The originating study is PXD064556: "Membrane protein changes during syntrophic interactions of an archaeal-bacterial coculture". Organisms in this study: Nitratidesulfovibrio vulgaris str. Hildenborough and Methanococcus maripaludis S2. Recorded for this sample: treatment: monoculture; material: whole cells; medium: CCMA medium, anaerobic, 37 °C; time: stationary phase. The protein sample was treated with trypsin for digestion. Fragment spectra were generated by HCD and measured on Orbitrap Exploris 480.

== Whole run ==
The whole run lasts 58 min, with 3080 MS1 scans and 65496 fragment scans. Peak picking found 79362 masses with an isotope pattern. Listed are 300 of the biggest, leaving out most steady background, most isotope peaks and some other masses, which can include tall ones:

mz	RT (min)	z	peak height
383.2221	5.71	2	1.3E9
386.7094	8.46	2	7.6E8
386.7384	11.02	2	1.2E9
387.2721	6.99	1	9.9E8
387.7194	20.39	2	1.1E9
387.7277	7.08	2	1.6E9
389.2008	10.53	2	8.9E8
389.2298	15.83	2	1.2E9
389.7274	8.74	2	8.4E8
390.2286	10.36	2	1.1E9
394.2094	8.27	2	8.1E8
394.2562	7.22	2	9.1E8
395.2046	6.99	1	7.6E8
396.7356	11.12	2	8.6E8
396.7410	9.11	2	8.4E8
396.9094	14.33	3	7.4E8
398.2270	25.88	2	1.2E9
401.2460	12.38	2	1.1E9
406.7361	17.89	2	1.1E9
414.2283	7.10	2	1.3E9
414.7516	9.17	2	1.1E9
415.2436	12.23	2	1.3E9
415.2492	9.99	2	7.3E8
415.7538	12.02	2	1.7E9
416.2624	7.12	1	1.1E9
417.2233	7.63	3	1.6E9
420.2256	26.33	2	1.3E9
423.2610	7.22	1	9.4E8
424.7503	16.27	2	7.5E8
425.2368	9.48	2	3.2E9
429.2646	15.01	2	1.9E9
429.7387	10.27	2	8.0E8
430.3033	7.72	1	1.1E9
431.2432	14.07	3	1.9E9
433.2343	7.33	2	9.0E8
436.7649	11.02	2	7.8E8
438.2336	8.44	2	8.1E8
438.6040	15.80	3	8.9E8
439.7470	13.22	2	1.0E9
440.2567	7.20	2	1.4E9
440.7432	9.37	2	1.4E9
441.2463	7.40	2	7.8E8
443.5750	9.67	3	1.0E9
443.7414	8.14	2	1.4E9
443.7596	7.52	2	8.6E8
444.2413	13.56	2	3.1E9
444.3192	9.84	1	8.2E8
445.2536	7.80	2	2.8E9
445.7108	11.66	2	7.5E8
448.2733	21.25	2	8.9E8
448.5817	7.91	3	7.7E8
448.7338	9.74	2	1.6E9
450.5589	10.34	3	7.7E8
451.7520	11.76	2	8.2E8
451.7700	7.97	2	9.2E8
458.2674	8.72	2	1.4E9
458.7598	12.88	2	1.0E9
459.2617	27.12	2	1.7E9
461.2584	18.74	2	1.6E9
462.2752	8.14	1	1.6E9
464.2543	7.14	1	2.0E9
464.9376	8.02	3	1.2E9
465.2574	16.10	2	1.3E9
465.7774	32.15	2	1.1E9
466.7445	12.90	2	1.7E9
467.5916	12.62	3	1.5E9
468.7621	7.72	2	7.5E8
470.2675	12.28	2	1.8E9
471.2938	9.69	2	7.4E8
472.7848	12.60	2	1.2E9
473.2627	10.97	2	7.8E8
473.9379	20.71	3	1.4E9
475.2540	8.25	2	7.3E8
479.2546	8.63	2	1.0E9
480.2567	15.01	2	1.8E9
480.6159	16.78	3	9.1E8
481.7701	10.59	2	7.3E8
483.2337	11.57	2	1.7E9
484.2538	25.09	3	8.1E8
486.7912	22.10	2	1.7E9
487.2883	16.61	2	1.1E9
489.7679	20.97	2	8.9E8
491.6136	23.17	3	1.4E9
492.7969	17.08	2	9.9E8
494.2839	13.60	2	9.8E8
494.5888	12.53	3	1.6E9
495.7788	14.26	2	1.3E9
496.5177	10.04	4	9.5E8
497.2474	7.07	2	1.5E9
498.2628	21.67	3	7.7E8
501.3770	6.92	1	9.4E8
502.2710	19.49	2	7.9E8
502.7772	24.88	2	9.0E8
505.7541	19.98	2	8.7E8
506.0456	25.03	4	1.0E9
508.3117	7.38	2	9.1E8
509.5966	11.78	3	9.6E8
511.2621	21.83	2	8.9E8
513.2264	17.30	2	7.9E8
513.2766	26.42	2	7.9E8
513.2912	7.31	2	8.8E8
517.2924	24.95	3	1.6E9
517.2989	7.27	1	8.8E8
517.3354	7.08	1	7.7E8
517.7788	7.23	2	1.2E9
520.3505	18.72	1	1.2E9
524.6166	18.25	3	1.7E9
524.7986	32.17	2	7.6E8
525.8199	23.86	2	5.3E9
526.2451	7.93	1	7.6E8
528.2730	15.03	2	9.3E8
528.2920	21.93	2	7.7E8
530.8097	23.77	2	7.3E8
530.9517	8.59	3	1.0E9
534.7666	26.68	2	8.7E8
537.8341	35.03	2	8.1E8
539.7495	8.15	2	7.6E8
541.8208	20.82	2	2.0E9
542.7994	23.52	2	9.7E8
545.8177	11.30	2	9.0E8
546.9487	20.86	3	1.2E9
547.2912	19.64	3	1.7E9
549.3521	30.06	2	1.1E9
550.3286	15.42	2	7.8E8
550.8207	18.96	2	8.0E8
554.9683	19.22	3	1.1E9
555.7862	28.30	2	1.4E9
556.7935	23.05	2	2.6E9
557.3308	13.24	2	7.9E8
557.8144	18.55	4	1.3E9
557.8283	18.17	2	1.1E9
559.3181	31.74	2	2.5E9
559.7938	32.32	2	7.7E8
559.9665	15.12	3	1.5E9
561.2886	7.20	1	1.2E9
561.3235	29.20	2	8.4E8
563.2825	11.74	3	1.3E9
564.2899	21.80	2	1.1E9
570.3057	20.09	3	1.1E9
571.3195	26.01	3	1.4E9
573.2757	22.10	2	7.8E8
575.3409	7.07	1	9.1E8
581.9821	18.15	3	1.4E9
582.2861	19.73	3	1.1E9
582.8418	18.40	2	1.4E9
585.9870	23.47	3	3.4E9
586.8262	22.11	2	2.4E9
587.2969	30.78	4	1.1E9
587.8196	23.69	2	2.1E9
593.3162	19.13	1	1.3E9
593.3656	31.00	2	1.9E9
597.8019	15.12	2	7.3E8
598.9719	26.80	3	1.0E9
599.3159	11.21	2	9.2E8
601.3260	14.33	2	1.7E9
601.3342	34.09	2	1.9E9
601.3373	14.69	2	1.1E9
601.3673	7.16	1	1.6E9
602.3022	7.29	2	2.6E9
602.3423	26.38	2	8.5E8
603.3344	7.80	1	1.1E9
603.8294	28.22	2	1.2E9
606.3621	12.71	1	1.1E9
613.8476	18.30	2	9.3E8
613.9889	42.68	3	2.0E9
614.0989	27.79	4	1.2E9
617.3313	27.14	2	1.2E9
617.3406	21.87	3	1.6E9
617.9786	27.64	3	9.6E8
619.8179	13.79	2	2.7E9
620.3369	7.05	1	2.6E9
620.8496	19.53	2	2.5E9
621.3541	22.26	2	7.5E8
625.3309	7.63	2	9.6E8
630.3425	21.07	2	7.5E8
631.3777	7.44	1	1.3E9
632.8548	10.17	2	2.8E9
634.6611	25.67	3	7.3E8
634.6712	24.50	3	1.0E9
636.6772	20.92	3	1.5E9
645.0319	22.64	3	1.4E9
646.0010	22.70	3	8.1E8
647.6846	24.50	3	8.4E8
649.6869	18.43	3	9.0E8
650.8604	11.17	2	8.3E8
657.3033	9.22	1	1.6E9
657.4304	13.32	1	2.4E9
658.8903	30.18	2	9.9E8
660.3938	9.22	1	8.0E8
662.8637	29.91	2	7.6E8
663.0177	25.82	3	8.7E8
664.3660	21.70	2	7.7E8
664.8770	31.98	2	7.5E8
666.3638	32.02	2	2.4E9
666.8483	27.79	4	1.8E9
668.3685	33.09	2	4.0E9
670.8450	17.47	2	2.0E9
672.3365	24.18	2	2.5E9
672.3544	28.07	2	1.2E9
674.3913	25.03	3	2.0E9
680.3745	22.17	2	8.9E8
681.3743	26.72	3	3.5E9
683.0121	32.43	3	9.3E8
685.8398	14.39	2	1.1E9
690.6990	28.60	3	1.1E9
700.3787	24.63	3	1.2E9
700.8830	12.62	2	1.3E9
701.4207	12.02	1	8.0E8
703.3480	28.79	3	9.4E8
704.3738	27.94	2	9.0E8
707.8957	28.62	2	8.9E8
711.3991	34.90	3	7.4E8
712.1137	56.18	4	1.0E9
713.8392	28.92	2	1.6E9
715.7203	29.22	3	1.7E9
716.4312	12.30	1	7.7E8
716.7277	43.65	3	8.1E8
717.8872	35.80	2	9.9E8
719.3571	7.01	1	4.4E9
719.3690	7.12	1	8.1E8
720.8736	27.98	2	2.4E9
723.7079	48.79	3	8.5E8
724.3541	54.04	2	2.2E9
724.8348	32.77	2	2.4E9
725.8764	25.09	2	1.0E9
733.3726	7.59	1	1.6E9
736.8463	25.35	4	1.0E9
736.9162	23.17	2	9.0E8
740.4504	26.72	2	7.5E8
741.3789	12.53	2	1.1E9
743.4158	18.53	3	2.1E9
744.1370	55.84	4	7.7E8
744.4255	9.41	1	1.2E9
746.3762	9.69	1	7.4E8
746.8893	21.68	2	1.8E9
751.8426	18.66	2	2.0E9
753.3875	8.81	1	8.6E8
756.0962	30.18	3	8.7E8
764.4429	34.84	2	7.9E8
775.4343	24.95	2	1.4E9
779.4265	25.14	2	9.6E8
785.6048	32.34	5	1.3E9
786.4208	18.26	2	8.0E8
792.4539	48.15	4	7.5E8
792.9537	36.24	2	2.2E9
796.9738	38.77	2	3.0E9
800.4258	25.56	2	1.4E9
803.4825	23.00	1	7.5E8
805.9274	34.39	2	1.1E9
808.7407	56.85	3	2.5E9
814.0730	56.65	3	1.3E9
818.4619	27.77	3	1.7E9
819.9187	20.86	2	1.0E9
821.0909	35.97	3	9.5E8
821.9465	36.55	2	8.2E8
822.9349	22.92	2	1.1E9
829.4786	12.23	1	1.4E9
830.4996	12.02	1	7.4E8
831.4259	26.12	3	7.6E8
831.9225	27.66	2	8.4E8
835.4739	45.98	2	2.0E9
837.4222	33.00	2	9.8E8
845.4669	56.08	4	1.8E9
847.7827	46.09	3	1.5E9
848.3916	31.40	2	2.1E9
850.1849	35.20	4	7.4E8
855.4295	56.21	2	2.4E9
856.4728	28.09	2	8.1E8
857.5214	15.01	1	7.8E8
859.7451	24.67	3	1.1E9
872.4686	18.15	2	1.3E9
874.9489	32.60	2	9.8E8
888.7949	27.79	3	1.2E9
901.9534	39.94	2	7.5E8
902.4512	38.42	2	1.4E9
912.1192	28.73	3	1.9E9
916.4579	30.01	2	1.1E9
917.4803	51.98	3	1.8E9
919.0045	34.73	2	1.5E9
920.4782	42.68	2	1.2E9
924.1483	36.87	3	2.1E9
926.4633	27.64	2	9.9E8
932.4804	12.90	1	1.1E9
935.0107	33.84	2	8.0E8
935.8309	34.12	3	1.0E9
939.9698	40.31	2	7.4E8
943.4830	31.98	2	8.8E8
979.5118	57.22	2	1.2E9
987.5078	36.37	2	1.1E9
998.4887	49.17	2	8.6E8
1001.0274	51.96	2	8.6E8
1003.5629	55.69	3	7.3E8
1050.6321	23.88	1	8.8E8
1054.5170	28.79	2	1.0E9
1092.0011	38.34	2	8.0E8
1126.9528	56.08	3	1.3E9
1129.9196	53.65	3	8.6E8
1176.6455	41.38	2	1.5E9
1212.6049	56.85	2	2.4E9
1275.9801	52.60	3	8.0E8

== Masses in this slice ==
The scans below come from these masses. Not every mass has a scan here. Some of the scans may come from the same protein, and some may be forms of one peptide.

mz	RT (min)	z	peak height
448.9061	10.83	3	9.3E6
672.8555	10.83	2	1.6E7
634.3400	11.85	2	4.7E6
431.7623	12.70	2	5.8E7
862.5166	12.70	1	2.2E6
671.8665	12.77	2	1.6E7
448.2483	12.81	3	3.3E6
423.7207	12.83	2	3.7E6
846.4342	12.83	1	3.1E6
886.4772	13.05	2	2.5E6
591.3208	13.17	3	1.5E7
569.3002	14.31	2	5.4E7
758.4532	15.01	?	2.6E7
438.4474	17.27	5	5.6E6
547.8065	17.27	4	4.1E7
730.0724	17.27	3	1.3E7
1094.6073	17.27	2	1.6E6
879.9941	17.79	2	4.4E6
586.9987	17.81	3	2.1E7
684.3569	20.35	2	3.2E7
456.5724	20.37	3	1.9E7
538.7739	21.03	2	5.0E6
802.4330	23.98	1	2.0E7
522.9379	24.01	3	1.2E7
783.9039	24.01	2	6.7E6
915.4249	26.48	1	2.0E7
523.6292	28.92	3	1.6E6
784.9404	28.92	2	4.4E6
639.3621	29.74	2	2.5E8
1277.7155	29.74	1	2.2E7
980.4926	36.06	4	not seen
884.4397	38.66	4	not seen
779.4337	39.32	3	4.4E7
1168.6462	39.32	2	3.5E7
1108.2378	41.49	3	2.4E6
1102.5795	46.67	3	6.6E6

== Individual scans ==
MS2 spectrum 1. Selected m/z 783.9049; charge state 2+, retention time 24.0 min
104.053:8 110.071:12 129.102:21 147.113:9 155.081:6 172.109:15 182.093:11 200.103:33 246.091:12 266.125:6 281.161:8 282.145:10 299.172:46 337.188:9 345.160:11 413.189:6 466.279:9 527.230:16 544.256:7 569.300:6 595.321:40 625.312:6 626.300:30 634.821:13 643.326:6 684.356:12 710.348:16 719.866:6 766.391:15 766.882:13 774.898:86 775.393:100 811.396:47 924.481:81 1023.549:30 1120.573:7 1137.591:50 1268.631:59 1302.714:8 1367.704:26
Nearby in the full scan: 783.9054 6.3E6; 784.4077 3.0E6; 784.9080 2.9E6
Peptide call: QAVMNVLTDERYK, probability 99%
Explained peaks: 147.113 is y1, 466.279 is y3, 595.321 is y4, 710.348 is y5, 811.396 is y6, 924.481 is y7, 1023.549 is y8, 1137.591 is y9, 569.300 is y9^2+, 1268.631 is y10, 634.821 is y10^2+, 1367.704 is y11, 684.356 is y11^2+, 719.866 is y12^2+, 200.103 is b2, 299.172 is b3, 544.256 is b5, 643.326 is b6, 129.102 is y1-H2O, 1120.573 is y9-NH3, 182.093 is b2-H2O, 281.161 is b3-H2O, 282.145 is b3-NH3, 413.189 is b4-NH3, 527.230 is b5-NH3, 625.312 is b6-H2O, 626.300 is b6-NH3, 172.109 is a2, 774.898 is precursor-H2O^2+, 775.393 is precursor-NH3^2+, 246.091 is internal MN, 345.160 is internal VMN, 104.053 is immonium M

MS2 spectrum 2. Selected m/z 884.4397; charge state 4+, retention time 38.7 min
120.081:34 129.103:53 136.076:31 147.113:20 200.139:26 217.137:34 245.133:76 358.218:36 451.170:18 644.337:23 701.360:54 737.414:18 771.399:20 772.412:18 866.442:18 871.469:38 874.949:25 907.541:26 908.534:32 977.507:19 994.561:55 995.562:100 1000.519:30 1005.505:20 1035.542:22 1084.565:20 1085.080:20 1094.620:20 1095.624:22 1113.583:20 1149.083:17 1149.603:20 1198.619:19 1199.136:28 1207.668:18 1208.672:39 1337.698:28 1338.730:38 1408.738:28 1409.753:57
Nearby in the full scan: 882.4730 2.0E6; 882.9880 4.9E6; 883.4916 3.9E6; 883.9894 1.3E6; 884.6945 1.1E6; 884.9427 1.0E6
Peptide call: FMEIPN[+0.9840]EYIVEVDGDSFNVKVEPVYSSGIKK selected as M+1, probability 45%; alternatively FMEIPNEYIVEVDGDSFNVKVEPVYSSGIKK selected as M+2, probability 15%
Explained peaks, assuming the first: 147.113 is y1, 977.507 is y18^2+, 1084.565 is y20^2+, 1149.083 is y21^2+, 1198.619 is y22^2+, 129.103 is y1-H2O, 120.081 is immonium F, 136.076 is immonium Y

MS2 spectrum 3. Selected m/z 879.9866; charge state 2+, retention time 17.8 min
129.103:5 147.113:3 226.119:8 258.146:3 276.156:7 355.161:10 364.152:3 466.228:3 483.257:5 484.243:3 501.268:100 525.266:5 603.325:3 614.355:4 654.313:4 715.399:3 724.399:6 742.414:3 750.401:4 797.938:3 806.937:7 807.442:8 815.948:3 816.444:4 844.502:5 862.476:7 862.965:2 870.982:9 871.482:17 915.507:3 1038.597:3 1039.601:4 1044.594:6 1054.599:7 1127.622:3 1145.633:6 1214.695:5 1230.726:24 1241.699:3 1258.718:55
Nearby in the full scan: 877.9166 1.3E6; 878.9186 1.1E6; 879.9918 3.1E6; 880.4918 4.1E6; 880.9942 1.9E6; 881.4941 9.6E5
Peptide call: FLRGELKAETIPQEK, probability 90%
Explained peaks: 147.113 is y1, 276.156 is y2, 501.268 is y4, 614.355 is y5, 715.399 is y6, 603.325 is b5, 844.502 is b7, 1044.594 is b9, 1145.633 is b10, 1258.718 is b11, 742.414 is b13^2+, 806.937 is b14^2+, 129.103 is y1-H2O, 258.146 is y2-H2O, 483.257 is y4-H2O, 484.243 is y4-NH3, 1127.622 is b10-H2O, 1241.699 is b11-NH3, 797.938 is b14-H2O^2+, 1230.726 is a11, 870.982 is precursor-H2O^2+, 871.482 is precursor-NH3^2+, 226.119 is internal PQ, 355.161 is internal PQE, 807.442 is b14^2+ 13C

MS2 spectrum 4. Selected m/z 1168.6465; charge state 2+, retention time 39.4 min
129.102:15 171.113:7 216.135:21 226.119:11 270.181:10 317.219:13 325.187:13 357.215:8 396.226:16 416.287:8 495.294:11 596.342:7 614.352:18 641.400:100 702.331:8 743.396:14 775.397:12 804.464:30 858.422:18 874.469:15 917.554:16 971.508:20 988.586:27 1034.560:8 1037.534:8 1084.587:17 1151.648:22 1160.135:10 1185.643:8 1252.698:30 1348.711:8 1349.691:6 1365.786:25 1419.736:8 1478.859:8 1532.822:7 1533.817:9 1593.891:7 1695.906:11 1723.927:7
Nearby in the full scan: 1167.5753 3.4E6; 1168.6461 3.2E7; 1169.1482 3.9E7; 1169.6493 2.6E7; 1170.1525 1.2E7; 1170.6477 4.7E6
Peptide call: GIVSKEEDILTYALYPQVAVK, probability 99%
Explained peaks: 317.219 is y3, 416.287 is y4, 641.400 is y6, 804.464 is y7, 917.554 is y8, 988.586 is y9, 1151.648 is y10, 1252.698 is y11, 1365.786 is y12, 1478.859 is y13, 1593.891 is y14, 171.113 is b2, 270.181 is b3, 357.215 is b4, 614.352 is b6, 743.396 is b7, 858.422 is b8, 971.508 is b9, 1084.587 is b10, 1185.643 is b11, 1348.711 is b12, 1419.736 is b13, 1532.822 is b14, 129.102 is y1-H2O, 596.342 is b6-H2O, 1037.534 is b19-NH3^2+, 1160.135 is precursor-NH3^2+, 216.135 is internal SK, 226.119 is internal PQ, 325.187 is internal PQV, 396.226 is internal PQVA, 495.294 is internal PQVAV, 1533.817 is b14 13C

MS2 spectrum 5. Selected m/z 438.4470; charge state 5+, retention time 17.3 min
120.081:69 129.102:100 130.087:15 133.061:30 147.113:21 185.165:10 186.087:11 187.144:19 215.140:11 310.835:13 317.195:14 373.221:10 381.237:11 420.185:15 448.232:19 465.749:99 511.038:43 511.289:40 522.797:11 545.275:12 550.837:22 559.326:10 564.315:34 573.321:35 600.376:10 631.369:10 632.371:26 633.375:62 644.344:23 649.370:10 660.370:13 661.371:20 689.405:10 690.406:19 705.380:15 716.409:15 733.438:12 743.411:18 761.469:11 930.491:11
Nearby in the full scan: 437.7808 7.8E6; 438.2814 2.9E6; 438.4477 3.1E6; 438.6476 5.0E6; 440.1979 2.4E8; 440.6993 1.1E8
Against scan 3, this peptide measures about 429.24 Da heavier. The peaks in common include that scan's y1. Moved by the same mass: scan 3's y2 to 705.380 (y6 here), y4 to 930.491 (y8 here).
Peptide call: FLRGELKAETIPQEKDVSK, probability 90%
Explained peaks: 147.113 is y1, 705.380 is y6, 930.491 is y8, 465.749 is y8^2+, 310.835 is y8^3+, 716.409 is b6, 522.797 is b9^2+, 573.321 is b10^2+, 129.102 is y1-H2O, 130.087 is y1-NH3, 564.315 is b10-H2O^2+, 120.081 is immonium F

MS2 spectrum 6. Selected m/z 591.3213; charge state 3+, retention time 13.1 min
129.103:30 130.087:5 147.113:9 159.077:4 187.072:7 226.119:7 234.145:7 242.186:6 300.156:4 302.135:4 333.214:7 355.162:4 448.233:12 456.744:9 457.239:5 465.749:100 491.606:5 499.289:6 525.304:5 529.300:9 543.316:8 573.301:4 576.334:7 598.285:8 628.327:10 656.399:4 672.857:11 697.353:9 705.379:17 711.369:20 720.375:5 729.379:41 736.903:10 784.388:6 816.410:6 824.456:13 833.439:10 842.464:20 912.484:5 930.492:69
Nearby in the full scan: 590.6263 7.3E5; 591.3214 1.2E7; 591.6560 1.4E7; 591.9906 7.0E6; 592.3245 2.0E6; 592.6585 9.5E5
Against scan 5, this peptide measures about 416.26 Da lighter. Recurring here: that scan's y1, y6, y8 and y8^2+. Shifted by that mass: scan 5's b6 to 300.156 (b3 here).
Peptide call: GELKAETIPQEKDVSK, probability 99%
Explained peaks: 147.113 is y1, 234.145 is y2, 333.214 is y3, 576.334 is y5, 705.379 is y6, 833.439 is y7, 930.492 is y8, 465.749 is y8^2+, 672.857 is y12^2+, 736.903 is y13^2+, 491.606 is y13^3+, 529.300 is y14^3+, 187.072 is b2, 300.156 is b3, 499.289 is b5, 628.327 is b6, 729.379 is b7, 842.464 is b8, 720.375 is b13^2+, 129.103 is y1-H2O, 130.087 is y1-NH3, 816.410 is y7-NH3, 912.484 is y8-H2O, 456.744 is y8-H2O^2+, 457.239 is y8-NH3^2+, 711.369 is b7-H2O, 824.456 is b8-H2O, 159.077 is a2, 226.119 is internal PQ, 242.186 is internal LK, 302.135 is internal AET, 355.162 is internal PQE, 598.285 is internal PQEKD, 697.353 is internal PQEKDV

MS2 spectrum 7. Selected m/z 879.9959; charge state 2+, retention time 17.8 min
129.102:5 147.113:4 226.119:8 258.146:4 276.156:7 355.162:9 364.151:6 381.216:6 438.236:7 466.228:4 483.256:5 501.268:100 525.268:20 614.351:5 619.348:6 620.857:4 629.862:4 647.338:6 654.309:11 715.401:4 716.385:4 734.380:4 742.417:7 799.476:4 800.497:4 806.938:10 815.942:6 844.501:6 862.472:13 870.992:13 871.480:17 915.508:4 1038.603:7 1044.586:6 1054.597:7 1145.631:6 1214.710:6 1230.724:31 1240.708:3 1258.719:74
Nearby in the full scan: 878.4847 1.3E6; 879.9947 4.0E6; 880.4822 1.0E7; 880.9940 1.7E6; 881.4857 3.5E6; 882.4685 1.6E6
The same precursor as scan 3 and at about the same time. Shared peaks include scan 3's b11, b13^2+, b14^2+, y1, y2, y4, y5 and y6.
Peptide call: FLRGELKAETIPQEK, probability 90%
Explained peaks: 147.113 is y1, 276.156 is y2, 501.268 is y4, 614.351 is y5, 715.401 is y6, 844.501 is b7, 1044.586 is b9, 1145.631 is b10, 1258.719 is b11, 629.862 is b11^2+, 742.417 is b13^2+, 806.938 is b14^2+, 129.102 is y1-H2O, 258.146 is y2-H2O, 483.256 is y4-H2O, 1240.708 is b11-H2O, 620.857 is b11-H2O^2+, 1230.724 is a11, 870.992 is precursor-H2O^2+, 871.480 is precursor-NH3^2+, 226.119 is internal PQ, 355.162 is internal PQE

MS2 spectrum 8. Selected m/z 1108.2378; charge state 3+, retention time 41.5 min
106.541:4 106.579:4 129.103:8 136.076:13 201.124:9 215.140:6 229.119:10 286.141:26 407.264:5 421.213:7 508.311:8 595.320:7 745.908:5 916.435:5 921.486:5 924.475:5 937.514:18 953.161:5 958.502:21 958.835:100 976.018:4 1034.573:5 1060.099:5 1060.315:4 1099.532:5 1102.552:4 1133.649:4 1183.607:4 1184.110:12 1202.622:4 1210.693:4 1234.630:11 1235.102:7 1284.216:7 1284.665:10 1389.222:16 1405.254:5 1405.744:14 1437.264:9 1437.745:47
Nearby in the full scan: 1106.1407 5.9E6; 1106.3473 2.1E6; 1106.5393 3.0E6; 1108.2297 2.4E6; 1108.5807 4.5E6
Peptide call: DLGYPPLVTPTSQIVGTQAVM[+15.9949]N[+0.9840]VLTDERYK, probability 35%; alternatively DLGYPPLVTPTSQ[+0.9840]IVGTQAVM[+15.9949]NVLTDERYK, probability 25%; alternatively DLGYPPLVTPTSQIVGTQ[+0.9840]AVM[+15.9949]NVLTDERYK, probability 20%
Explained peaks, assuming the first: 595.320 is y4, 924.475 is y7, 1184.110 is y21^2+, 1234.630 is y22^2+, 1389.222 is y25^2+, 1437.745 is y26^2+, 229.119 is b2, 286.141 is b3, 129.103 is y1-H2O, 1202.622 is y22-CH4SO^2+, 1405.744 is y26-CH4SO^2+, 201.124 is a2, 1102.552 is precursor-NH3^3+, 407.264 is internal PPLV, 508.311 is internal PPLVT, 136.076 is immonium Y

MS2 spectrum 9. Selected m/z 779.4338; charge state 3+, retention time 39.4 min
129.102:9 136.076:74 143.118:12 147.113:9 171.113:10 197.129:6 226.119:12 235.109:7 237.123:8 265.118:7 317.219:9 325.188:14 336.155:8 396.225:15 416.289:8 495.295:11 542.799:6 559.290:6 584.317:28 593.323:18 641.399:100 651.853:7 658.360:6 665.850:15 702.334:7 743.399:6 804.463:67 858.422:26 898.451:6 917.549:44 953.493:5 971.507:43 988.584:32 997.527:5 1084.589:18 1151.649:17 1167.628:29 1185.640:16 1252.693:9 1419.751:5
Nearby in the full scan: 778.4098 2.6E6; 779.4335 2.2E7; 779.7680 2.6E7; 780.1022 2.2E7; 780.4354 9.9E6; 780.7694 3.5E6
The same neutral mass as scan 4, at another charge and at about the same time. Recurring here: that scan's y3, y4, y6, y7, y8, y9, y10 and y11.
Peptide call: GIVSKEEDILTYALYPQVAVK, probability 99%
Explained peaks: 147.113 is y1, 317.219 is y3, 416.289 is y4, 641.399 is y6, 804.463 is y7, 917.549 is y8, 988.584 is y9, 1151.649 is y10, 1252.693 is y11, 171.113 is b2, 743.399 is b7, 858.422 is b8, 971.507 is b9, 1084.589 is b10, 542.799 is b10^2+, 1185.640 is b11, 593.323 is b11^2+, 1419.751 is b13, 129.102 is y1-H2O, 953.493 is b9-H2O, 1167.628 is b11-H2O, 584.317 is b11-H2O^2+, 665.850 is b12-H2O^2+, 143.118 is a2, 226.119 is internal PQ, 235.109 is internal YA, 237.123 is internal TY-CO, 265.118 is internal TY, 325.188 is internal PQV, 336.155 is internal TYA, 396.225 is internal PQVA, 495.295 is internal PQVAV, 136.076 is immonium Y

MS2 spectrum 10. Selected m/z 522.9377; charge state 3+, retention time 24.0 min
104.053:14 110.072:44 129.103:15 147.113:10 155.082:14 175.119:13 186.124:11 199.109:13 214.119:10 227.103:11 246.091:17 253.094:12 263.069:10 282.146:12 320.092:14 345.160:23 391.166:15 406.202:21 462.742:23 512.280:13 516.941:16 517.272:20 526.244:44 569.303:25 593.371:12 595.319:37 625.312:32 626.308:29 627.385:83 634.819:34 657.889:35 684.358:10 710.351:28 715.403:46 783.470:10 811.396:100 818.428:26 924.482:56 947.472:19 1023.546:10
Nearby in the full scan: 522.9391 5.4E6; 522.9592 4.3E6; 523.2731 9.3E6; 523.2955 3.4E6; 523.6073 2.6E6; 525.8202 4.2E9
The same neutral mass as scan 1, in a different charge state and at about the same time. The peaks in common include that scan's y4, y5, y6, y7, y8, y9^2+, y10^2+ and y11^2+.
Peptide call: QAVMNVLTDERYK, probability 99%
Explained peaks: 147.113 is y1, 595.319 is y4, 710.351 is y5, 811.396 is y6, 406.202 is y6^2+, 924.482 is y7, 462.742 is y7^2+, 1023.546 is y8, 512.280 is y8^2+, 569.303 is y9^2+, 634.819 is y10^2+, 684.358 is y11^2+, 129.103 is y1-H2O, 282.146 is b3-NH3, 526.244 is b5-H2O, 625.312 is b6-H2O, 626.308 is b6-NH3, 516.941 is precursor-H2O^3+, 186.124 is internal NV-CO, 214.119 is internal NV, 246.091 is internal MN, 345.160 is internal VMN, 104.053 is immonium M, 517.272 is precursor-H2O^3+ 13C

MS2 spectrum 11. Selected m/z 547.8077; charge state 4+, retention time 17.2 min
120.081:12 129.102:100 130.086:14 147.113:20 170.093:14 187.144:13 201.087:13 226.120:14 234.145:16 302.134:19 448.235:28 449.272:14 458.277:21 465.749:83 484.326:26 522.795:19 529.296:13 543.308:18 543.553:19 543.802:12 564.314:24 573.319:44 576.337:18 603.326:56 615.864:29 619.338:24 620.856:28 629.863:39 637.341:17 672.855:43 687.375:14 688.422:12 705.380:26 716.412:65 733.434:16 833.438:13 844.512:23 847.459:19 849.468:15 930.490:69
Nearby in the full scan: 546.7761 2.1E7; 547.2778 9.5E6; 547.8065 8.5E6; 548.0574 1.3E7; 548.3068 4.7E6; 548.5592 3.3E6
The same neutral mass as scan 5, in a different charge state and at about the same time. Recurring here: scan 5's b6, b9^2+, b10^2+, y1, y6, y8 and y8^2+.
Peptide call: FLRGELKAETIPQEKDVSK, probability 99%
Explained peaks: 147.113 is y1, 234.145 is y2, 448.235 is y4, 576.337 is y5, 705.380 is y6, 833.438 is y7, 930.490 is y8, 465.749 is y8^2+, 637.341 is y11^2+, 672.855 is y12^2+, 529.296 is y14^3+, 603.326 is b5, 716.412 is b6, 844.512 is b7, 458.277 is b8^2+, 522.795 is b9^2+, 573.319 is b10^2+, 629.863 is b11^2+, 619.338 is b16^3+, 129.102 is y1-H2O, 130.086 is y1-NH3, 687.375 is y6-H2O, 449.272 is b8-H2O^2+, 564.314 is b10-H2O^2+, 620.856 is b11-H2O^2+, 543.308 is precursor-H2O^4+, 543.553 is precursor-NH3^4+, 201.087 is internal AE, 226.120 is internal PQ, 302.134 is internal AET, 120.081 is immonium F, 543.802 is precursor-NH3^4+ 13C

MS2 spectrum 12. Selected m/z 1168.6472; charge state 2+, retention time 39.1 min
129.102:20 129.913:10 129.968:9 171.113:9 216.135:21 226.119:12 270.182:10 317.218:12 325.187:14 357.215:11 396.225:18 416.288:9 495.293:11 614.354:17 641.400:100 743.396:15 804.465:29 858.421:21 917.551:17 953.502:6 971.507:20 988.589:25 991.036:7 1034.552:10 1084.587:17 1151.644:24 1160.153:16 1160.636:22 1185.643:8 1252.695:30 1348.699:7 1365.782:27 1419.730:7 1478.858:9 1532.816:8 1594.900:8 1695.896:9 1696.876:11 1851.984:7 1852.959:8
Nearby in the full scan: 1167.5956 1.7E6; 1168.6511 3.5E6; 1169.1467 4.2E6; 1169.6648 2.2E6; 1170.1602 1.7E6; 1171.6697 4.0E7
Same neutral mass as scan 9, in a different charge state and at about the same time. Recurring here: scan 9's y3, y4, y6, y7, y8, y9, y10 and y11.
Peptide call: GIVSKEEDILTYALYPQVAVK, probability 99%
Explained peaks: 317.218 is y3, 416.288 is y4, 641.400 is y6, 804.465 is y7, 917.551 is y8, 988.589 is y9, 1151.644 is y10, 1252.695 is y11, 1365.782 is y12, 1478.858 is y13, 1851.984 is y16, 171.113 is b2, 270.182 is b3, 357.215 is b4, 614.354 is b6, 743.396 is b7, 858.421 is b8, 971.507 is b9, 1084.587 is b10, 1185.643 is b11, 1348.699 is b12, 1419.730 is b13, 1532.816 is b14, 1695.896 is b15, 129.102 is y1-H2O, 953.502 is b9-H2O, 216.135 is internal SK, 226.119 is internal PQ, 325.187 is internal PQV, 396.225 is internal PQVA, 495.293 is internal PQVAV

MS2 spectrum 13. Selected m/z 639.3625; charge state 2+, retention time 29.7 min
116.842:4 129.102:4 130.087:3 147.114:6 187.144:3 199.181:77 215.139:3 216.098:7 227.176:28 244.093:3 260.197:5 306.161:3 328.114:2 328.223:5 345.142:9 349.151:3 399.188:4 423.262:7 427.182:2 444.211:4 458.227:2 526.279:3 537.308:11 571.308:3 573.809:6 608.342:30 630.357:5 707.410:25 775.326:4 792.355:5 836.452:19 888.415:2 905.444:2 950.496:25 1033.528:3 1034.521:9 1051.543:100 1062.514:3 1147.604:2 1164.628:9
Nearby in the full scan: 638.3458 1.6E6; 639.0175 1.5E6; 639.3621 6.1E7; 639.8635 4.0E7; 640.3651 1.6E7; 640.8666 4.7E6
Peptide call: IITNEVANYLK, probability 99%
Explained peaks: 147.114 is y1, 260.197 is y2, 423.262 is y3, 537.308 is y4, 608.342 is y5, 707.410 is y6, 836.452 is y7, 950.496 is y8, 1051.543 is y9, 526.279 is y9^2+, 1164.628 is y10, 227.176 is b2, 328.223 is b3, 571.308 is b5, 129.102 is y1-H2O, 130.087 is y1-NH3, 1033.528 is y9-H2O, 1034.521 is y9-NH3, 1147.604 is y10-NH3, 573.809 is y10-H2O^2+, 199.181 is a2, 630.357 is precursor-H2O^2+, 187.144 is internal IT-CO, 215.139 is internal IT, 216.098 is internal TN, 244.093 is internal NE, 345.142 is internal TNE, 349.151 is internal ANY, 444.211 is internal TNEV, 458.227 is internal ITNE

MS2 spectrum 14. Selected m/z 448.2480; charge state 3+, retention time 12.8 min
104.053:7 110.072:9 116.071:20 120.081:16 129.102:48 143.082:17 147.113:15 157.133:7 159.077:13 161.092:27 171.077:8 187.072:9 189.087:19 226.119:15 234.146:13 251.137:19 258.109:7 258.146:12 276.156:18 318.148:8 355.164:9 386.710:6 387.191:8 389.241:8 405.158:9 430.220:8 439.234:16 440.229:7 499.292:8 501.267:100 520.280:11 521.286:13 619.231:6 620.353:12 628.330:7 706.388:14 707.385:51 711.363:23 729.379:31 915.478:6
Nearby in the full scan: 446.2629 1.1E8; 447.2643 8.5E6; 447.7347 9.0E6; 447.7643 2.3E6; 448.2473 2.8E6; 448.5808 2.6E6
Against scan 3, the neutral mass is about 416.24 Da lighter. Shared peaks include that scan's y1, y2 and y4. Moved by the same mass: scan 3's b10 to 729.379 (b7 here).
Peptide call: GELKAETIPQEK, probability 99%
Explained peaks: 147.113 is y1, 276.156 is y2, 501.267 is y4, 251.137 is y4^2+, 915.478 is y8, 187.072 is b2, 499.292 is b5, 628.330 is b6, 729.379 is b7, 129.102 is y1-H2O, 258.146 is y2-H2O, 387.191 is y3-NH3, 711.363 is b7-H2O, 159.077 is a2, 226.119 is internal PQ, 258.109 is internal QE, 355.164 is internal PQE

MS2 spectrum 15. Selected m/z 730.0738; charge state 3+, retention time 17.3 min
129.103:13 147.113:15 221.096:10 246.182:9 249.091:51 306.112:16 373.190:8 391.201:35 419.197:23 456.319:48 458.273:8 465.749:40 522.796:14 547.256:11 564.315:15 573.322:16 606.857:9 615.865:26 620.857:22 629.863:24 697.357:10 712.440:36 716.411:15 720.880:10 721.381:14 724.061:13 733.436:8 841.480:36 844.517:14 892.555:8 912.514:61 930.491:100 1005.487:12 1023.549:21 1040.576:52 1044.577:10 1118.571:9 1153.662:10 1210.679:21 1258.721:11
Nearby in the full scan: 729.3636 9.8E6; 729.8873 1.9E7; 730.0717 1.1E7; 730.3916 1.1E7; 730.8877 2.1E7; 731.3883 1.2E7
Same neutral mass as scan 5, at another charge and at about the same time. Recurring here: scan 5's b6, b9^2+, b10^2+, y1, y8 and y8^2+.
Peptide call: FLRGELKAETIPQEKDVSK, probability 90%
Explained peaks: 147.113 is y1, 930.491 is y8, 465.749 is y8^2+, 716.411 is b6, 458.273 is b8^2+, 1044.577 is b9, 522.796 is b9^2+, 573.322 is b10^2+, 1258.721 is b11, 629.863 is b11^2+, 129.103 is y1-H2O, 564.315 is b10-H2O^2+, 620.857 is b11-H2O^2+, 724.061 is precursor-H2O^3+, 697.357 is internal PQEKDV

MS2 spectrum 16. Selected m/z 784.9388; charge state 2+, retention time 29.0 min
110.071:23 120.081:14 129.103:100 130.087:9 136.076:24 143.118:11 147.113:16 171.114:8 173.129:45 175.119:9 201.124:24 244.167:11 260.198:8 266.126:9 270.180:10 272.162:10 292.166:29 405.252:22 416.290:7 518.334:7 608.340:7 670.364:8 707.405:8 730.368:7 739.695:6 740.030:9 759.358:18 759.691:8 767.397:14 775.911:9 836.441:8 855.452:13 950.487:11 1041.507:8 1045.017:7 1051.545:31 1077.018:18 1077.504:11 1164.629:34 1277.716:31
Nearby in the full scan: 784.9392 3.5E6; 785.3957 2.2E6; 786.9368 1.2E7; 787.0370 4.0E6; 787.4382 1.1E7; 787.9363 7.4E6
Compared with scan 13, this peptide measures about 291.15 Da heavier. The peaks in common include scan 13's y1, y2, y5, y6, y7, y8, y9 and y10. Moved by the same mass: scan 13's b2 to 518.334 (b4 here).
Peptide call: YKIITNEVANYLK, probability 99%
Explained peaks: 147.113 is y1, 260.198 is y2, 608.340 is y5, 707.405 is y6, 836.441 is y7, 950.487 is y8, 1051.545 is y9, 1164.629 is y10, 1277.716 is y11, 292.166 is b2, 405.252 is b3, 518.334 is b4, 129.103 is y1-H2O, 130.087 is y1-NH3, 136.076 is immonium Y

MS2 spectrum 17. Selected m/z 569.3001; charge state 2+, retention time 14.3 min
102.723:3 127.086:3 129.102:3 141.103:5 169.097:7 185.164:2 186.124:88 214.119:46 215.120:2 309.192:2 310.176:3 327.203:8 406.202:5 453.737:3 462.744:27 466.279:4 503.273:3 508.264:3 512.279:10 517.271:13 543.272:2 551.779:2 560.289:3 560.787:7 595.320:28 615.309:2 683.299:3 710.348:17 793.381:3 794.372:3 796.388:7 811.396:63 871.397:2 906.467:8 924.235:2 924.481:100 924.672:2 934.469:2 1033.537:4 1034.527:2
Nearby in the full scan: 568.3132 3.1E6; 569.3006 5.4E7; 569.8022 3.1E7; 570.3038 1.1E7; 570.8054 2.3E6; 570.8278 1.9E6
Relative to scan 10, the neutral mass is about 429.21 Da lighter. The peaks in common include scan 10's y4, y5, y6, y6^2+, y7, y7^2+ and y8^2+.
Peptide call: NVLTDERYK, probability 99%
Explained peaks: 310.176 is y2, 466.279 is y3, 595.320 is y4, 710.348 is y5, 811.396 is y6, 406.202 is y6^2+, 924.481 is y7, 462.744 is y7^2+, 512.279 is y8^2+, 214.119 is b2, 327.203 is b3, 129.102 is y1-H2O, 793.381 is y6-H2O, 794.372 is y6-NH3, 906.467 is y7-H2O, 453.737 is y7-H2O^2+, 503.273 is y8-H2O^2+, 309.192 is b3-H2O, 186.124 is a2, 560.289 is precursor-H2O^2+, 560.787 is precursor-NH3^2+, 215.120 is b2 13C

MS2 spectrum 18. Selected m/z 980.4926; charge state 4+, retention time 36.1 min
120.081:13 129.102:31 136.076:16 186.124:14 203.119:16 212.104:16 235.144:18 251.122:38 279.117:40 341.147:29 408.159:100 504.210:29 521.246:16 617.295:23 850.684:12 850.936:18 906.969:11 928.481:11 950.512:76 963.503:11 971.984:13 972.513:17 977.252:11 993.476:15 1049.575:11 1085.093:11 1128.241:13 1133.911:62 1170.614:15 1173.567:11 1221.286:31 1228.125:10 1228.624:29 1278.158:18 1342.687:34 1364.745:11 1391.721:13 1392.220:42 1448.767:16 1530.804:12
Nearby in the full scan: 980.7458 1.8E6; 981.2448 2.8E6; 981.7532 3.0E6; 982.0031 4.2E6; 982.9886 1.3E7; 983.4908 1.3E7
Peptide call: FMEIPNEYIVEVDGDSFNVKVEPVYSSGIKKEEK, probability 60%
Explained peaks: 1364.745 is y12, 1170.614 is y21^2+, 1228.125 is y22^2+, 1391.721 is y25^2+, 279.117 is b2, 408.159 is b3, 521.246 is b4, 129.102 is y1-H2O, 251.122 is a2, 341.147 is internal PNE, 504.210 is internal PNEY, 617.295 is internal PNEYI, 120.081 is immonium F, 136.076 is immonium Y, 1228.624 is y22^2+ 13C

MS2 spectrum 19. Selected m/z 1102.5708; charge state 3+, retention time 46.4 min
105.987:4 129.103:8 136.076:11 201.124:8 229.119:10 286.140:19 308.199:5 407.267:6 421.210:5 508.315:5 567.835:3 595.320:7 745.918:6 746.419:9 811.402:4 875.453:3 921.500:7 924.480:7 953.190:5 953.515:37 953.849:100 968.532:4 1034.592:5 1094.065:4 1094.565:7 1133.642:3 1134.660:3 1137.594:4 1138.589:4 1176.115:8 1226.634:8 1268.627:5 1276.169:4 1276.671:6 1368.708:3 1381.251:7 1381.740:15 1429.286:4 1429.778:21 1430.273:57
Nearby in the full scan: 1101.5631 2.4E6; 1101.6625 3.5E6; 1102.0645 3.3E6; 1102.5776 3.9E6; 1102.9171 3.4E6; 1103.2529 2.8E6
Against scan 1, this peptide measures about 1738.90 Da heavier. The peaks in common include scan 1's y4, y6, y7, y9 and y10.
Peptide call: DLGYPPLVTPTSQIVGTQAVMNVLTDERYK, probability 85%
Explained peaks: 595.320 is y4, 811.402 is y6, 924.480 is y7, 1137.594 is y9, 1268.627 is y10, 229.119 is b2, 286.140 is b3, 129.103 is y1-H2O, 201.124 is a2, 136.076 is immonium Y, 1138.589 is y9 13C

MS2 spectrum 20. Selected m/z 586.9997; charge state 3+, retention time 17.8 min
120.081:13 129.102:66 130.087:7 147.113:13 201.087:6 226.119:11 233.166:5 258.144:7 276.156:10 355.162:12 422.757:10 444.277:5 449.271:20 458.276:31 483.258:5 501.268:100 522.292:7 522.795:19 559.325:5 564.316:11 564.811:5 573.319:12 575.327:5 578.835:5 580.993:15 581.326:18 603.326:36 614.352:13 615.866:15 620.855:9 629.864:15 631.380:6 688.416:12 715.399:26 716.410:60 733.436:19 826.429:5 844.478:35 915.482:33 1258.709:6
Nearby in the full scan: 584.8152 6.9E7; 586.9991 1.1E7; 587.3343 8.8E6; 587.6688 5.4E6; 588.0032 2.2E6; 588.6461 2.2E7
The same neutral mass as scan 7, in a different charge state and at about the same time. Shared peaks include scan 7's b11, b11^2+, y1, y2, y4, y5 and y6.
Peptide call: FLRGELKAETIPQEK, probability 99%
Explained peaks: 147.113 is y1, 276.156 is y2, 501.268 is y4, 614.352 is y5, 715.399 is y6, 915.482 is y8, 522.292 is y9^2+, 578.835 is y10^2+, 603.326 is b5, 716.410 is b6, 422.757 is b7^2+, 458.276 is b8^2+, 522.795 is b9^2+, 573.319 is b10^2+, 1258.709 is b11, 629.864 is b11^2+, 129.102 is y1-H2O, 130.087 is y1-NH3, 258.144 is y2-H2O, 483.258 is y4-H2O, 826.429 is y7-H2O, 449.271 is b8-H2O^2+, 564.316 is b10-H2O^2+, 564.811 is b10-NH3^2+, 620.855 is b11-H2O^2+, 233.166 is a2, 688.416 is a6, 580.993 is precursor-H2O^3+, 581.326 is precursor-NH3^3+, 201.087 is internal AE, 226.119 is internal PQ, 355.162 is internal PQE, 120.081 is immonium F

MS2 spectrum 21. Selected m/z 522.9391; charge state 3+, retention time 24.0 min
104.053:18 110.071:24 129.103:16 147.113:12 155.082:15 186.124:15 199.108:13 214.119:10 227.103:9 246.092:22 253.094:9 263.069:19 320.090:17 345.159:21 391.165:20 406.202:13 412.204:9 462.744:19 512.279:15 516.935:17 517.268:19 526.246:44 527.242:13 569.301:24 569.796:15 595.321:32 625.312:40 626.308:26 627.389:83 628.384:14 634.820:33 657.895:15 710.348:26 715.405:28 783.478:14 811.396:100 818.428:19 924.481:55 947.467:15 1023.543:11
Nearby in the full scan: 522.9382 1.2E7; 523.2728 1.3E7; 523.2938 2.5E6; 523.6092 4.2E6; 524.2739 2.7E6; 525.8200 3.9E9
The same neutral mass as scan 1, at another charge and at about the same time. Recurring here: that scan's y1, y4, y5, y6, y7, y8, y9^2+ and y10^2+.
Peptide call: QAVMNVLTDERYK, probability 99%
Explained peaks: 147.113 is y1, 595.321 is y4, 710.348 is y5, 811.396 is y6, 406.202 is y6^2+, 924.481 is y7, 462.744 is y7^2+, 1023.543 is y8, 512.279 is y8^2+, 569.301 is y9^2+, 634.820 is y10^2+, 129.103 is y1-H2O, 412.204 is b4-H2O, 526.246 is b5-H2O, 625.312 is b6-H2O, 516.935 is precursor-H2O^3+, 186.124 is internal NV-CO, 214.119 is internal NV, 246.092 is internal MN, 345.159 is internal VMN, 104.053 is immonium M, 517.268 is precursor-H2O^3+ 13C

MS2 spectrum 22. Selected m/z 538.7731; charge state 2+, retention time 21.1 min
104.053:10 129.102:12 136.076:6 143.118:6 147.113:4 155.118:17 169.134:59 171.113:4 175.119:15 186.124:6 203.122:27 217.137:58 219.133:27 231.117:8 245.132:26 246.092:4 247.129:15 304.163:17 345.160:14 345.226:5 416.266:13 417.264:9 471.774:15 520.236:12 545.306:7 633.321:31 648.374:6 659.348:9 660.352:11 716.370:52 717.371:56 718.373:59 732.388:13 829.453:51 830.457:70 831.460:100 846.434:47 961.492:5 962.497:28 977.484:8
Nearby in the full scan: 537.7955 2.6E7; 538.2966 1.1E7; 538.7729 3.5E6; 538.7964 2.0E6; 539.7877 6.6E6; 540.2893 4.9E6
Peptide call: VMNVLTDER, probability 99%
Explained peaks: 175.119 is y1, 304.163 is y2, 520.236 is y4, 633.321 is y5, 732.388 is y6, 846.434 is y7, 977.484 is y8, 231.117 is b2, 345.160 is b3, 203.122 is a2, 104.053 is immonium M

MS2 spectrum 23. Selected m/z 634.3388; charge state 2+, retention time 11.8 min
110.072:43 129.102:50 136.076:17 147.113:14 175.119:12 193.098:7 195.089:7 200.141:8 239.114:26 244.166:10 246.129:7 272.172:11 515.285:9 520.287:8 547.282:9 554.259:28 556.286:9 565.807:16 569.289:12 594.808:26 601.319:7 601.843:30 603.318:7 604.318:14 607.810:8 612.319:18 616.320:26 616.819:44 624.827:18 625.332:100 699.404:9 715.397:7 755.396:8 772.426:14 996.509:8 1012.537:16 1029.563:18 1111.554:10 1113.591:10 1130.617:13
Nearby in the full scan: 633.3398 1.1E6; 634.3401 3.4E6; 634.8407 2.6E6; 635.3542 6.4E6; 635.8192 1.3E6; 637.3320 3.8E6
Peptide call: GYYGKSPAPISK, probability 45%
Explained peaks: 147.113 is y1, 699.404 is y7, 129.102 is y1-H2O, 1029.563 is y10-H2O, 515.285 is y10-H2O^2+, 193.098 is a2, 625.332 is precursor-H2O^2+, 136.076 is immonium Y

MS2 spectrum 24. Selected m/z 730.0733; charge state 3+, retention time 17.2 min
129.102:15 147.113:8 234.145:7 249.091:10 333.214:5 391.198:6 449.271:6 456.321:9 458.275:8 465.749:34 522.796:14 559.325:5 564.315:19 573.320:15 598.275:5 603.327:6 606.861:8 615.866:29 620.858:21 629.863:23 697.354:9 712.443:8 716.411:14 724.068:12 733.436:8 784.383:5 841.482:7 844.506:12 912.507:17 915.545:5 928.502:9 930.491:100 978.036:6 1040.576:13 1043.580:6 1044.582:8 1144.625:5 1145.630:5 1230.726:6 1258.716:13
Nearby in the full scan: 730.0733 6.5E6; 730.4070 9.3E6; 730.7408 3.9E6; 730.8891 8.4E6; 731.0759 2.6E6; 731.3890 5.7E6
The same neutral mass as scan 5, in a different charge state and at about the same time. The peaks in common include scan 5's b6, b9^2+, b10^2+, y1, y8 and y8^2+.
Peptide call: FLRGELKAETIPQEKDVSK, probability 99%
Explained peaks: 147.113 is y1, 234.145 is y2, 333.214 is y3, 930.491 is y8, 465.749 is y8^2+, 1043.580 is y9, 1144.625 is y10, 603.327 is b5, 716.411 is b6, 844.506 is b7, 915.545 is b8, 458.275 is b8^2+, 1044.582 is b9, 522.796 is b9^2+, 1145.630 is b10, 573.320 is b10^2+, 1258.716 is b11, 629.863 is b11^2+, 928.502 is b16^2+, 978.036 is b17^2+, 129.102 is y1-H2O, 449.271 is b8-H2O^2+, 564.315 is b10-H2O^2+, 620.858 is b11-H2O^2+, 1230.726 is a11, 724.068 is precursor-H2O^3+, 697.354 is internal PQEKDV

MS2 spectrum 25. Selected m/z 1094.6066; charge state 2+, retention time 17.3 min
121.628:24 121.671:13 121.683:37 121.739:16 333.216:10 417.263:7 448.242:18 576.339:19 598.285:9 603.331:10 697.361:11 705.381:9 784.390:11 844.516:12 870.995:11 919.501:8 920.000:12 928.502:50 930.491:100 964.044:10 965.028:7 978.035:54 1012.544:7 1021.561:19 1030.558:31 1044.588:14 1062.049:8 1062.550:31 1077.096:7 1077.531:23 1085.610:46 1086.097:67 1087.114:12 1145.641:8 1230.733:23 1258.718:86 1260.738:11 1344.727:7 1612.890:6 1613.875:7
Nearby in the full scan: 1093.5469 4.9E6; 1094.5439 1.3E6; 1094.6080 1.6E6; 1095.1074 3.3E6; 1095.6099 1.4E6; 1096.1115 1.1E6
The same neutral mass as scan 24, in a different charge state and at about the same time. Recurring here: that scan's b7, b9, b10, b11, b16^2+, b17^2+, y3 and y8.
Peptide call: FLRGELKAETIPQEKDVSK, probability 99%
Explained peaks: 333.216 is y3, 448.242 is y4, 576.339 is y5, 705.381 is y6, 930.491 is y8, 1344.727 is y12, 417.263 is b3, 603.331 is b5, 844.516 is b7, 1044.588 is b9, 1145.641 is b10, 1258.718 is b11, 1612.890 is b14, 870.995 is b15^2+, 928.502 is b16^2+, 978.035 is b17^2+, 1021.561 is b18^2+, 919.501 is b16-H2O^2+, 920.000 is b16-NH3^2+, 1012.544 is b18-H2O^2+, 1230.733 is a11, 1085.610 is precursor-H2O^2+, 1086.097 is precursor-NH3^2+, 598.285 is internal PQEKD, 697.361 is internal PQEKDV

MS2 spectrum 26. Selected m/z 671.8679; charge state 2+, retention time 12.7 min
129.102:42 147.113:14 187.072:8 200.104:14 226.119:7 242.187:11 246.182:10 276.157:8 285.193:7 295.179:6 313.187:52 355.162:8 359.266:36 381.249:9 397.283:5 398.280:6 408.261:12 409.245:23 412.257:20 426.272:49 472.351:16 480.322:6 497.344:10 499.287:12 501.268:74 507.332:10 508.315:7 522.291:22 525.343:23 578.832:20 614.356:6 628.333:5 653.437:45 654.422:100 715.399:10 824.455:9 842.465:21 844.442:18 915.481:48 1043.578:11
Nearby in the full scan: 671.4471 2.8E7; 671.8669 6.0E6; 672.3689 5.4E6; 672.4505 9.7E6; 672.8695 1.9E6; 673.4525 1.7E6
The same neutral mass as scan 14, in a different charge state and at about the same time. The peaks in common include that scan's b2, b5, b6, y1, y2, y4 and y8.
Peptide call: GELKAETIPQEK, probability 99%
Explained peaks: 147.113 is y1, 276.157 is y2, 501.268 is y4, 614.356 is y5, 715.399 is y6, 844.442 is y7, 915.481 is y8, 1043.578 is y9, 522.291 is y9^2+, 578.832 is y10^2+, 187.072 is b2, 499.287 is b5, 628.333 is b6, 842.465 is b8, 129.102 is y1-H2O, 824.455 is b8-H2O, 355.162 is internal PQE

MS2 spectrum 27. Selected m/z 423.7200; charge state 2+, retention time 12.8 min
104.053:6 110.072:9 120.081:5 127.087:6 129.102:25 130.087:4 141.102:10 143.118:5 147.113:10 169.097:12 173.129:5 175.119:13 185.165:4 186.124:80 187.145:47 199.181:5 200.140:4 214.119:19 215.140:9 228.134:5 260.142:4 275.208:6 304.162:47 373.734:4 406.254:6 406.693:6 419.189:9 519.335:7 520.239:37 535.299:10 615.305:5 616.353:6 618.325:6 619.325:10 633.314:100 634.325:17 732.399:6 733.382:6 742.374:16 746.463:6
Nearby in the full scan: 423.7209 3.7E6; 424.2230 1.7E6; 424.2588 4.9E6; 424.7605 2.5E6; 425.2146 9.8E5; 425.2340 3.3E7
Against scan 22, the neutral mass is about 230.11 Da lighter. Shared peaks include that scan's y1, y2 and y4.
Peptide call: NVLTDER, probability 99%
Explained peaks: 175.119 is y1, 304.162 is y2, 419.189 is y3, 520.239 is y4, 214.119 is b2, 615.305 is y5-H2O, 186.124 is a2, 187.145 is internal LT-CO, 215.140 is internal LT

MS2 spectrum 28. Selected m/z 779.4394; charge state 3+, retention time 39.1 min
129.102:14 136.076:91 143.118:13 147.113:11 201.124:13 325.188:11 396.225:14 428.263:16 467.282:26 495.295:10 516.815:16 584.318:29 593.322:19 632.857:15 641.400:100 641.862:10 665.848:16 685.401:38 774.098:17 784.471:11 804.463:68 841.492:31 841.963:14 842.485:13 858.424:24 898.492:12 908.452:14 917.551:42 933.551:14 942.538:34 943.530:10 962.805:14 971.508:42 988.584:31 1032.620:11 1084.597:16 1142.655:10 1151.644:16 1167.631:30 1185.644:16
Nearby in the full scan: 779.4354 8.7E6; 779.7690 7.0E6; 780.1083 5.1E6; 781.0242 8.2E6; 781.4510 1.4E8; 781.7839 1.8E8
Same neutral mass as scan 12, in a different charge state and at about the same time. The peaks in common include scan 12's b9, b10, b11, y6, y7, y8, y9 and y10.
Peptide call: GIVSKEEDILTYALYPQVAVK, probability 90%
Explained peaks: 147.113 is y1, 641.400 is y6, 804.463 is y7, 917.551 is y8, 988.584 is y9, 1151.644 is y10, 858.424 is b8, 971.508 is b9, 1084.597 is b10, 1185.644 is b11, 593.322 is b11^2+, 129.102 is y1-H2O, 1167.631 is b11-H2O, 584.318 is b11-H2O^2+, 665.848 is b12-H2O^2+, 143.118 is a2, 325.188 is internal PQV, 396.225 is internal PQVA, 495.295 is internal PQVAV, 136.076 is immonium Y

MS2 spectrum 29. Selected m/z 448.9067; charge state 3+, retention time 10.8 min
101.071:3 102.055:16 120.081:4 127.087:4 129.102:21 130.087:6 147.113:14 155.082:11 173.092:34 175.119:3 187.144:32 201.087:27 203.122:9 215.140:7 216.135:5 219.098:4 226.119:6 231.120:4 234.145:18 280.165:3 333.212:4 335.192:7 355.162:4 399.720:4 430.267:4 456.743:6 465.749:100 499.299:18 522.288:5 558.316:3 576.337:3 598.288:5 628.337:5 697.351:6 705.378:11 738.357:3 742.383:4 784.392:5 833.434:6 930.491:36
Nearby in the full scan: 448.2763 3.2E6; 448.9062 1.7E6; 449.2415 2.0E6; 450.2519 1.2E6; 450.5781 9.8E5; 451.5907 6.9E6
Against scan 6, this peptide measures about 427.24 Da lighter. Shared peaks include scan 6's y1, y2, y3, y5, y6, y7, y8 and y8^2+. Moved by the same mass: scan 6's b6 to 201.087 (b2 here).
Peptide call: AETIPQEKDVSK, probability 99%
Explained peaks: 147.113 is y1, 234.145 is y2, 333.212 is y3, 576.337 is y5, 705.378 is y6, 833.434 is y7, 930.491 is y8, 465.749 is y8^2+, 522.288 is y9^2+, 201.087 is b2, 129.102 is y1-H2O, 130.087 is y1-NH3, 216.135 is y2-H2O, 456.743 is y8-H2O^2+, 628.337 is y11-H2O^2+, 173.092 is a2, 187.144 is internal TI-CO, 215.140 is internal TI, 226.119 is internal PQ, 355.162 is internal PQE, 598.288 is internal PQEKD, 697.351 is internal PQEKDV, 101.071 is immonium Q, 102.055 is immonium E

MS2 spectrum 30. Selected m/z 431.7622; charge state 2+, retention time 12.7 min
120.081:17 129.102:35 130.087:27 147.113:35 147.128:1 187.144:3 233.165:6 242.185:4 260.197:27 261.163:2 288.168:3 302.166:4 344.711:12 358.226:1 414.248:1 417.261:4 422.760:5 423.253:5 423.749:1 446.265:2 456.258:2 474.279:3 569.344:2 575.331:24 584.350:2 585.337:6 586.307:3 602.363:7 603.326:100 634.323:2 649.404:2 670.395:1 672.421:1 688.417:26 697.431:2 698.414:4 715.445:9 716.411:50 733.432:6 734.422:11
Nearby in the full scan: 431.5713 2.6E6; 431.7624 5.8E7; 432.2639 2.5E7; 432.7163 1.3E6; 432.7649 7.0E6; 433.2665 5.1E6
Relative to scan 20, this peptide measures about 896.47 Da lighter. Recurring here: that scan's b5, b6 and y1.
Peptide call: FLRGELK, probability 99%
Explained peaks: 147.113 is y1, 260.197 is y2, 446.265 is y4, 602.363 is y5, 715.445 is y6, 358.226 is y6^2+, 261.163 is b2, 417.261 is b3, 474.279 is b4, 603.326 is b5, 302.166 is b5^2+, 716.411 is b6, 129.102 is y1-H2O, 130.087 is y1-NH3, 242.185 is y2-H2O, 584.350 is y5-H2O, 585.337 is y5-NH3, 697.431 is y6-H2O, 698.414 is y6-NH3, 233.165 is a2, 575.331 is a5, 688.417 is a6, 422.760 is precursor-H2O^2+, 423.253 is precursor-NH3^2+, 456.258 is internal LRGE, 120.081 is immonium F

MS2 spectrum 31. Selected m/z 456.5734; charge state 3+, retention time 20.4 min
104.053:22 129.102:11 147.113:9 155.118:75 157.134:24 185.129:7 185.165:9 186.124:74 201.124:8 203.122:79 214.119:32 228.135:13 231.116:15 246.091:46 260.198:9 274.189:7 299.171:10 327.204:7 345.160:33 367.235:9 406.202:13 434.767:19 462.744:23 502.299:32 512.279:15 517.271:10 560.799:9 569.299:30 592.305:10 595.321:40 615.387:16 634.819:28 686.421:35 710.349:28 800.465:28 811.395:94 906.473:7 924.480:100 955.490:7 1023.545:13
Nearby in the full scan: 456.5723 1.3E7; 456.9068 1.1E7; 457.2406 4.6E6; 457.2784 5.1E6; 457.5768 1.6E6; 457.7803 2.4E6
Compared with scan 10, this peptide measures about 199.09 Da lighter. The peaks in common include scan 10's y6, y6^2+, y7, y7^2+, y8, y8^2+, y9^2+ and y10^2+.
Peptide call: VMNVLTDERYK, probability 99%
Explained peaks: 147.113 is y1, 595.321 is y4, 710.349 is y5, 811.395 is y6, 406.202 is y6^2+, 924.480 is y7, 462.744 is y7^2+, 1023.545 is y8, 512.279 is y8^2+, 569.299 is y9^2+, 634.819 is y10^2+, 231.116 is b2, 345.160 is b3, 129.102 is y1-H2O, 906.473 is y7-H2O, 203.122 is a2, 186.124 is internal NV-CO, 214.119 is internal NV, 246.091 is internal MN, 327.204 is internal NVL, 104.053 is immonium M

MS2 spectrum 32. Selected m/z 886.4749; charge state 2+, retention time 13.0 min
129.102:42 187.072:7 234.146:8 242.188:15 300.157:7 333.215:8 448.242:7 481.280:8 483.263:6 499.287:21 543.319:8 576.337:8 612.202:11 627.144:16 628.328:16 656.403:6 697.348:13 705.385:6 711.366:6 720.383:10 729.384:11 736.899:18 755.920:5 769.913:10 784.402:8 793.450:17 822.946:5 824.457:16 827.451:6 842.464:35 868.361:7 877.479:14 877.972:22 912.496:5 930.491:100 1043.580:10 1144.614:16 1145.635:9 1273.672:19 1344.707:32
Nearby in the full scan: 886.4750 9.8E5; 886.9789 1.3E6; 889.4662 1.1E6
The same neutral mass as scan 6, at another charge and at about the same time. Recurring here: scan 6's b8, b13^2+, y2, y3, y5, y6, y8 and y13^2+.
Peptide call: GELKAETIPQEKDVSK, probability 99%
Explained peaks: 234.146 is y2, 333.215 is y3, 448.242 is y4, 576.337 is y5, 705.385 is y6, 930.491 is y8, 1043.580 is y9, 1144.614 is y10, 1273.672 is y11, 1344.707 is y12, 736.899 is y13^2+, 793.450 is y14^2+, 187.072 is b2, 300.157 is b3, 499.287 is b5, 628.328 is b6, 729.384 is b7, 842.464 is b8, 720.383 is b13^2+, 769.913 is b14^2+, 129.102 is y1-H2O, 912.496 is y8-H2O, 481.280 is b5-H2O, 711.366 is b7-H2O, 824.457 is b8-H2O, 877.479 is precursor-H2O^2+, 877.972 is precursor-NH3^2+, 242.188 is internal LK

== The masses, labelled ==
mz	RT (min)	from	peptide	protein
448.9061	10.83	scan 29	AETIPQEKDVSK	pycB
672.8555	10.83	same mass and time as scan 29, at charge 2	AETIPQEKDVSK	pycB
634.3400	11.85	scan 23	GYYGKSPAPISK (only a guess)	pycB, if the peptide is right
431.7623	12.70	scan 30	FLRGELK	pycB
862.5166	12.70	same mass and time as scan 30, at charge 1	FLRGELK	pycB
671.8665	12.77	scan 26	GELKAETIPQEK	pycB
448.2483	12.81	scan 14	GELKAETIPQEK	pycB
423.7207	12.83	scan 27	NVLTDER	pycB
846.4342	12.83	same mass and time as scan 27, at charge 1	NVLTDER	pycB
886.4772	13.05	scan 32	GELKAETIPQEKDVSK	pycB
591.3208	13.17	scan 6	GELKAETIPQEKDVSK	pycB
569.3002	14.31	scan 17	NVLTDERYK	pycB
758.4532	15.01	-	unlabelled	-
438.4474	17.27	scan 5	FLRGELKAETIPQEKDVSK	pycB
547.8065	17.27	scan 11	FLRGELKAETIPQEKDVSK	pycB
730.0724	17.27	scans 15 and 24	FLRGELKAETIPQEKDVSK	pycB
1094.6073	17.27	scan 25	FLRGELKAETIPQEKDVSK	pycB
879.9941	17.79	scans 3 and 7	FLRGELKAETIPQEK	pycB
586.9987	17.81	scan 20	FLRGELKAETIPQEK	pycB
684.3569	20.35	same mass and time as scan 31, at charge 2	VMNVLTDERYK	pycB
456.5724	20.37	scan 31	VMNVLTDERYK	pycB
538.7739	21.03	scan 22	VMNVLTDER	pycB
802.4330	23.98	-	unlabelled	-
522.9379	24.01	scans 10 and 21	QAVMNVLTDERYK	pycB
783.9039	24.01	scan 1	QAVMNVLTDERYK	pycB
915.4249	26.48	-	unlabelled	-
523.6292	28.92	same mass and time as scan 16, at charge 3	YKIITNEVANYLK	pycB
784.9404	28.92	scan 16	YKIITNEVANYLK	pycB
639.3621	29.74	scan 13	IITNEVANYLK	pycB
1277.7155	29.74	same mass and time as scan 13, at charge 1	IITNEVANYLK	pycB
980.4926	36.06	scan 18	FMEIPNEYIVEVDGDSFNVKVEPVYSSGIKKEEK (uncertain)	pycB, if the peptide is right
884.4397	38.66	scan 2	FMEIPN[+0.9840]EYIVEVDGDSFNVKVEPVYSSGIKK selected as M+1 (only a guess)	pycB, if the peptide is right
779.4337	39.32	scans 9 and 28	GIVSKEEDILTYALYPQVAVK	pycB
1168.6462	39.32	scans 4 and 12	GIVSKEEDILTYALYPQVAVK	pycB
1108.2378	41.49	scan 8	DLGYPPLVTPTSQIVGTQAVM[+15.9949]N[+0.9840]VLTDERYK (only a guess)	pycB, if the peptide is right
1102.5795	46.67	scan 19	DLGYPPLVTPTSQIVGTQAVMNVLTDERYK	pycB

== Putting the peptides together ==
- Scans 1, 3, 4, 5, 6, 7, 9, 10, 11, 12, 13, 14, 15, 16, 17, 19, 20, 21, 22, 24, 25, 26, 27, 28, 29, 30, 31 and 32: 15 peptides of Pyruvate carboxylase subunit B (pycB, Q6M0D1). These scans cover residues 329-369 and 418-457 of its 569 residues. Scans 2, 8, 18 and 23 may belong here too.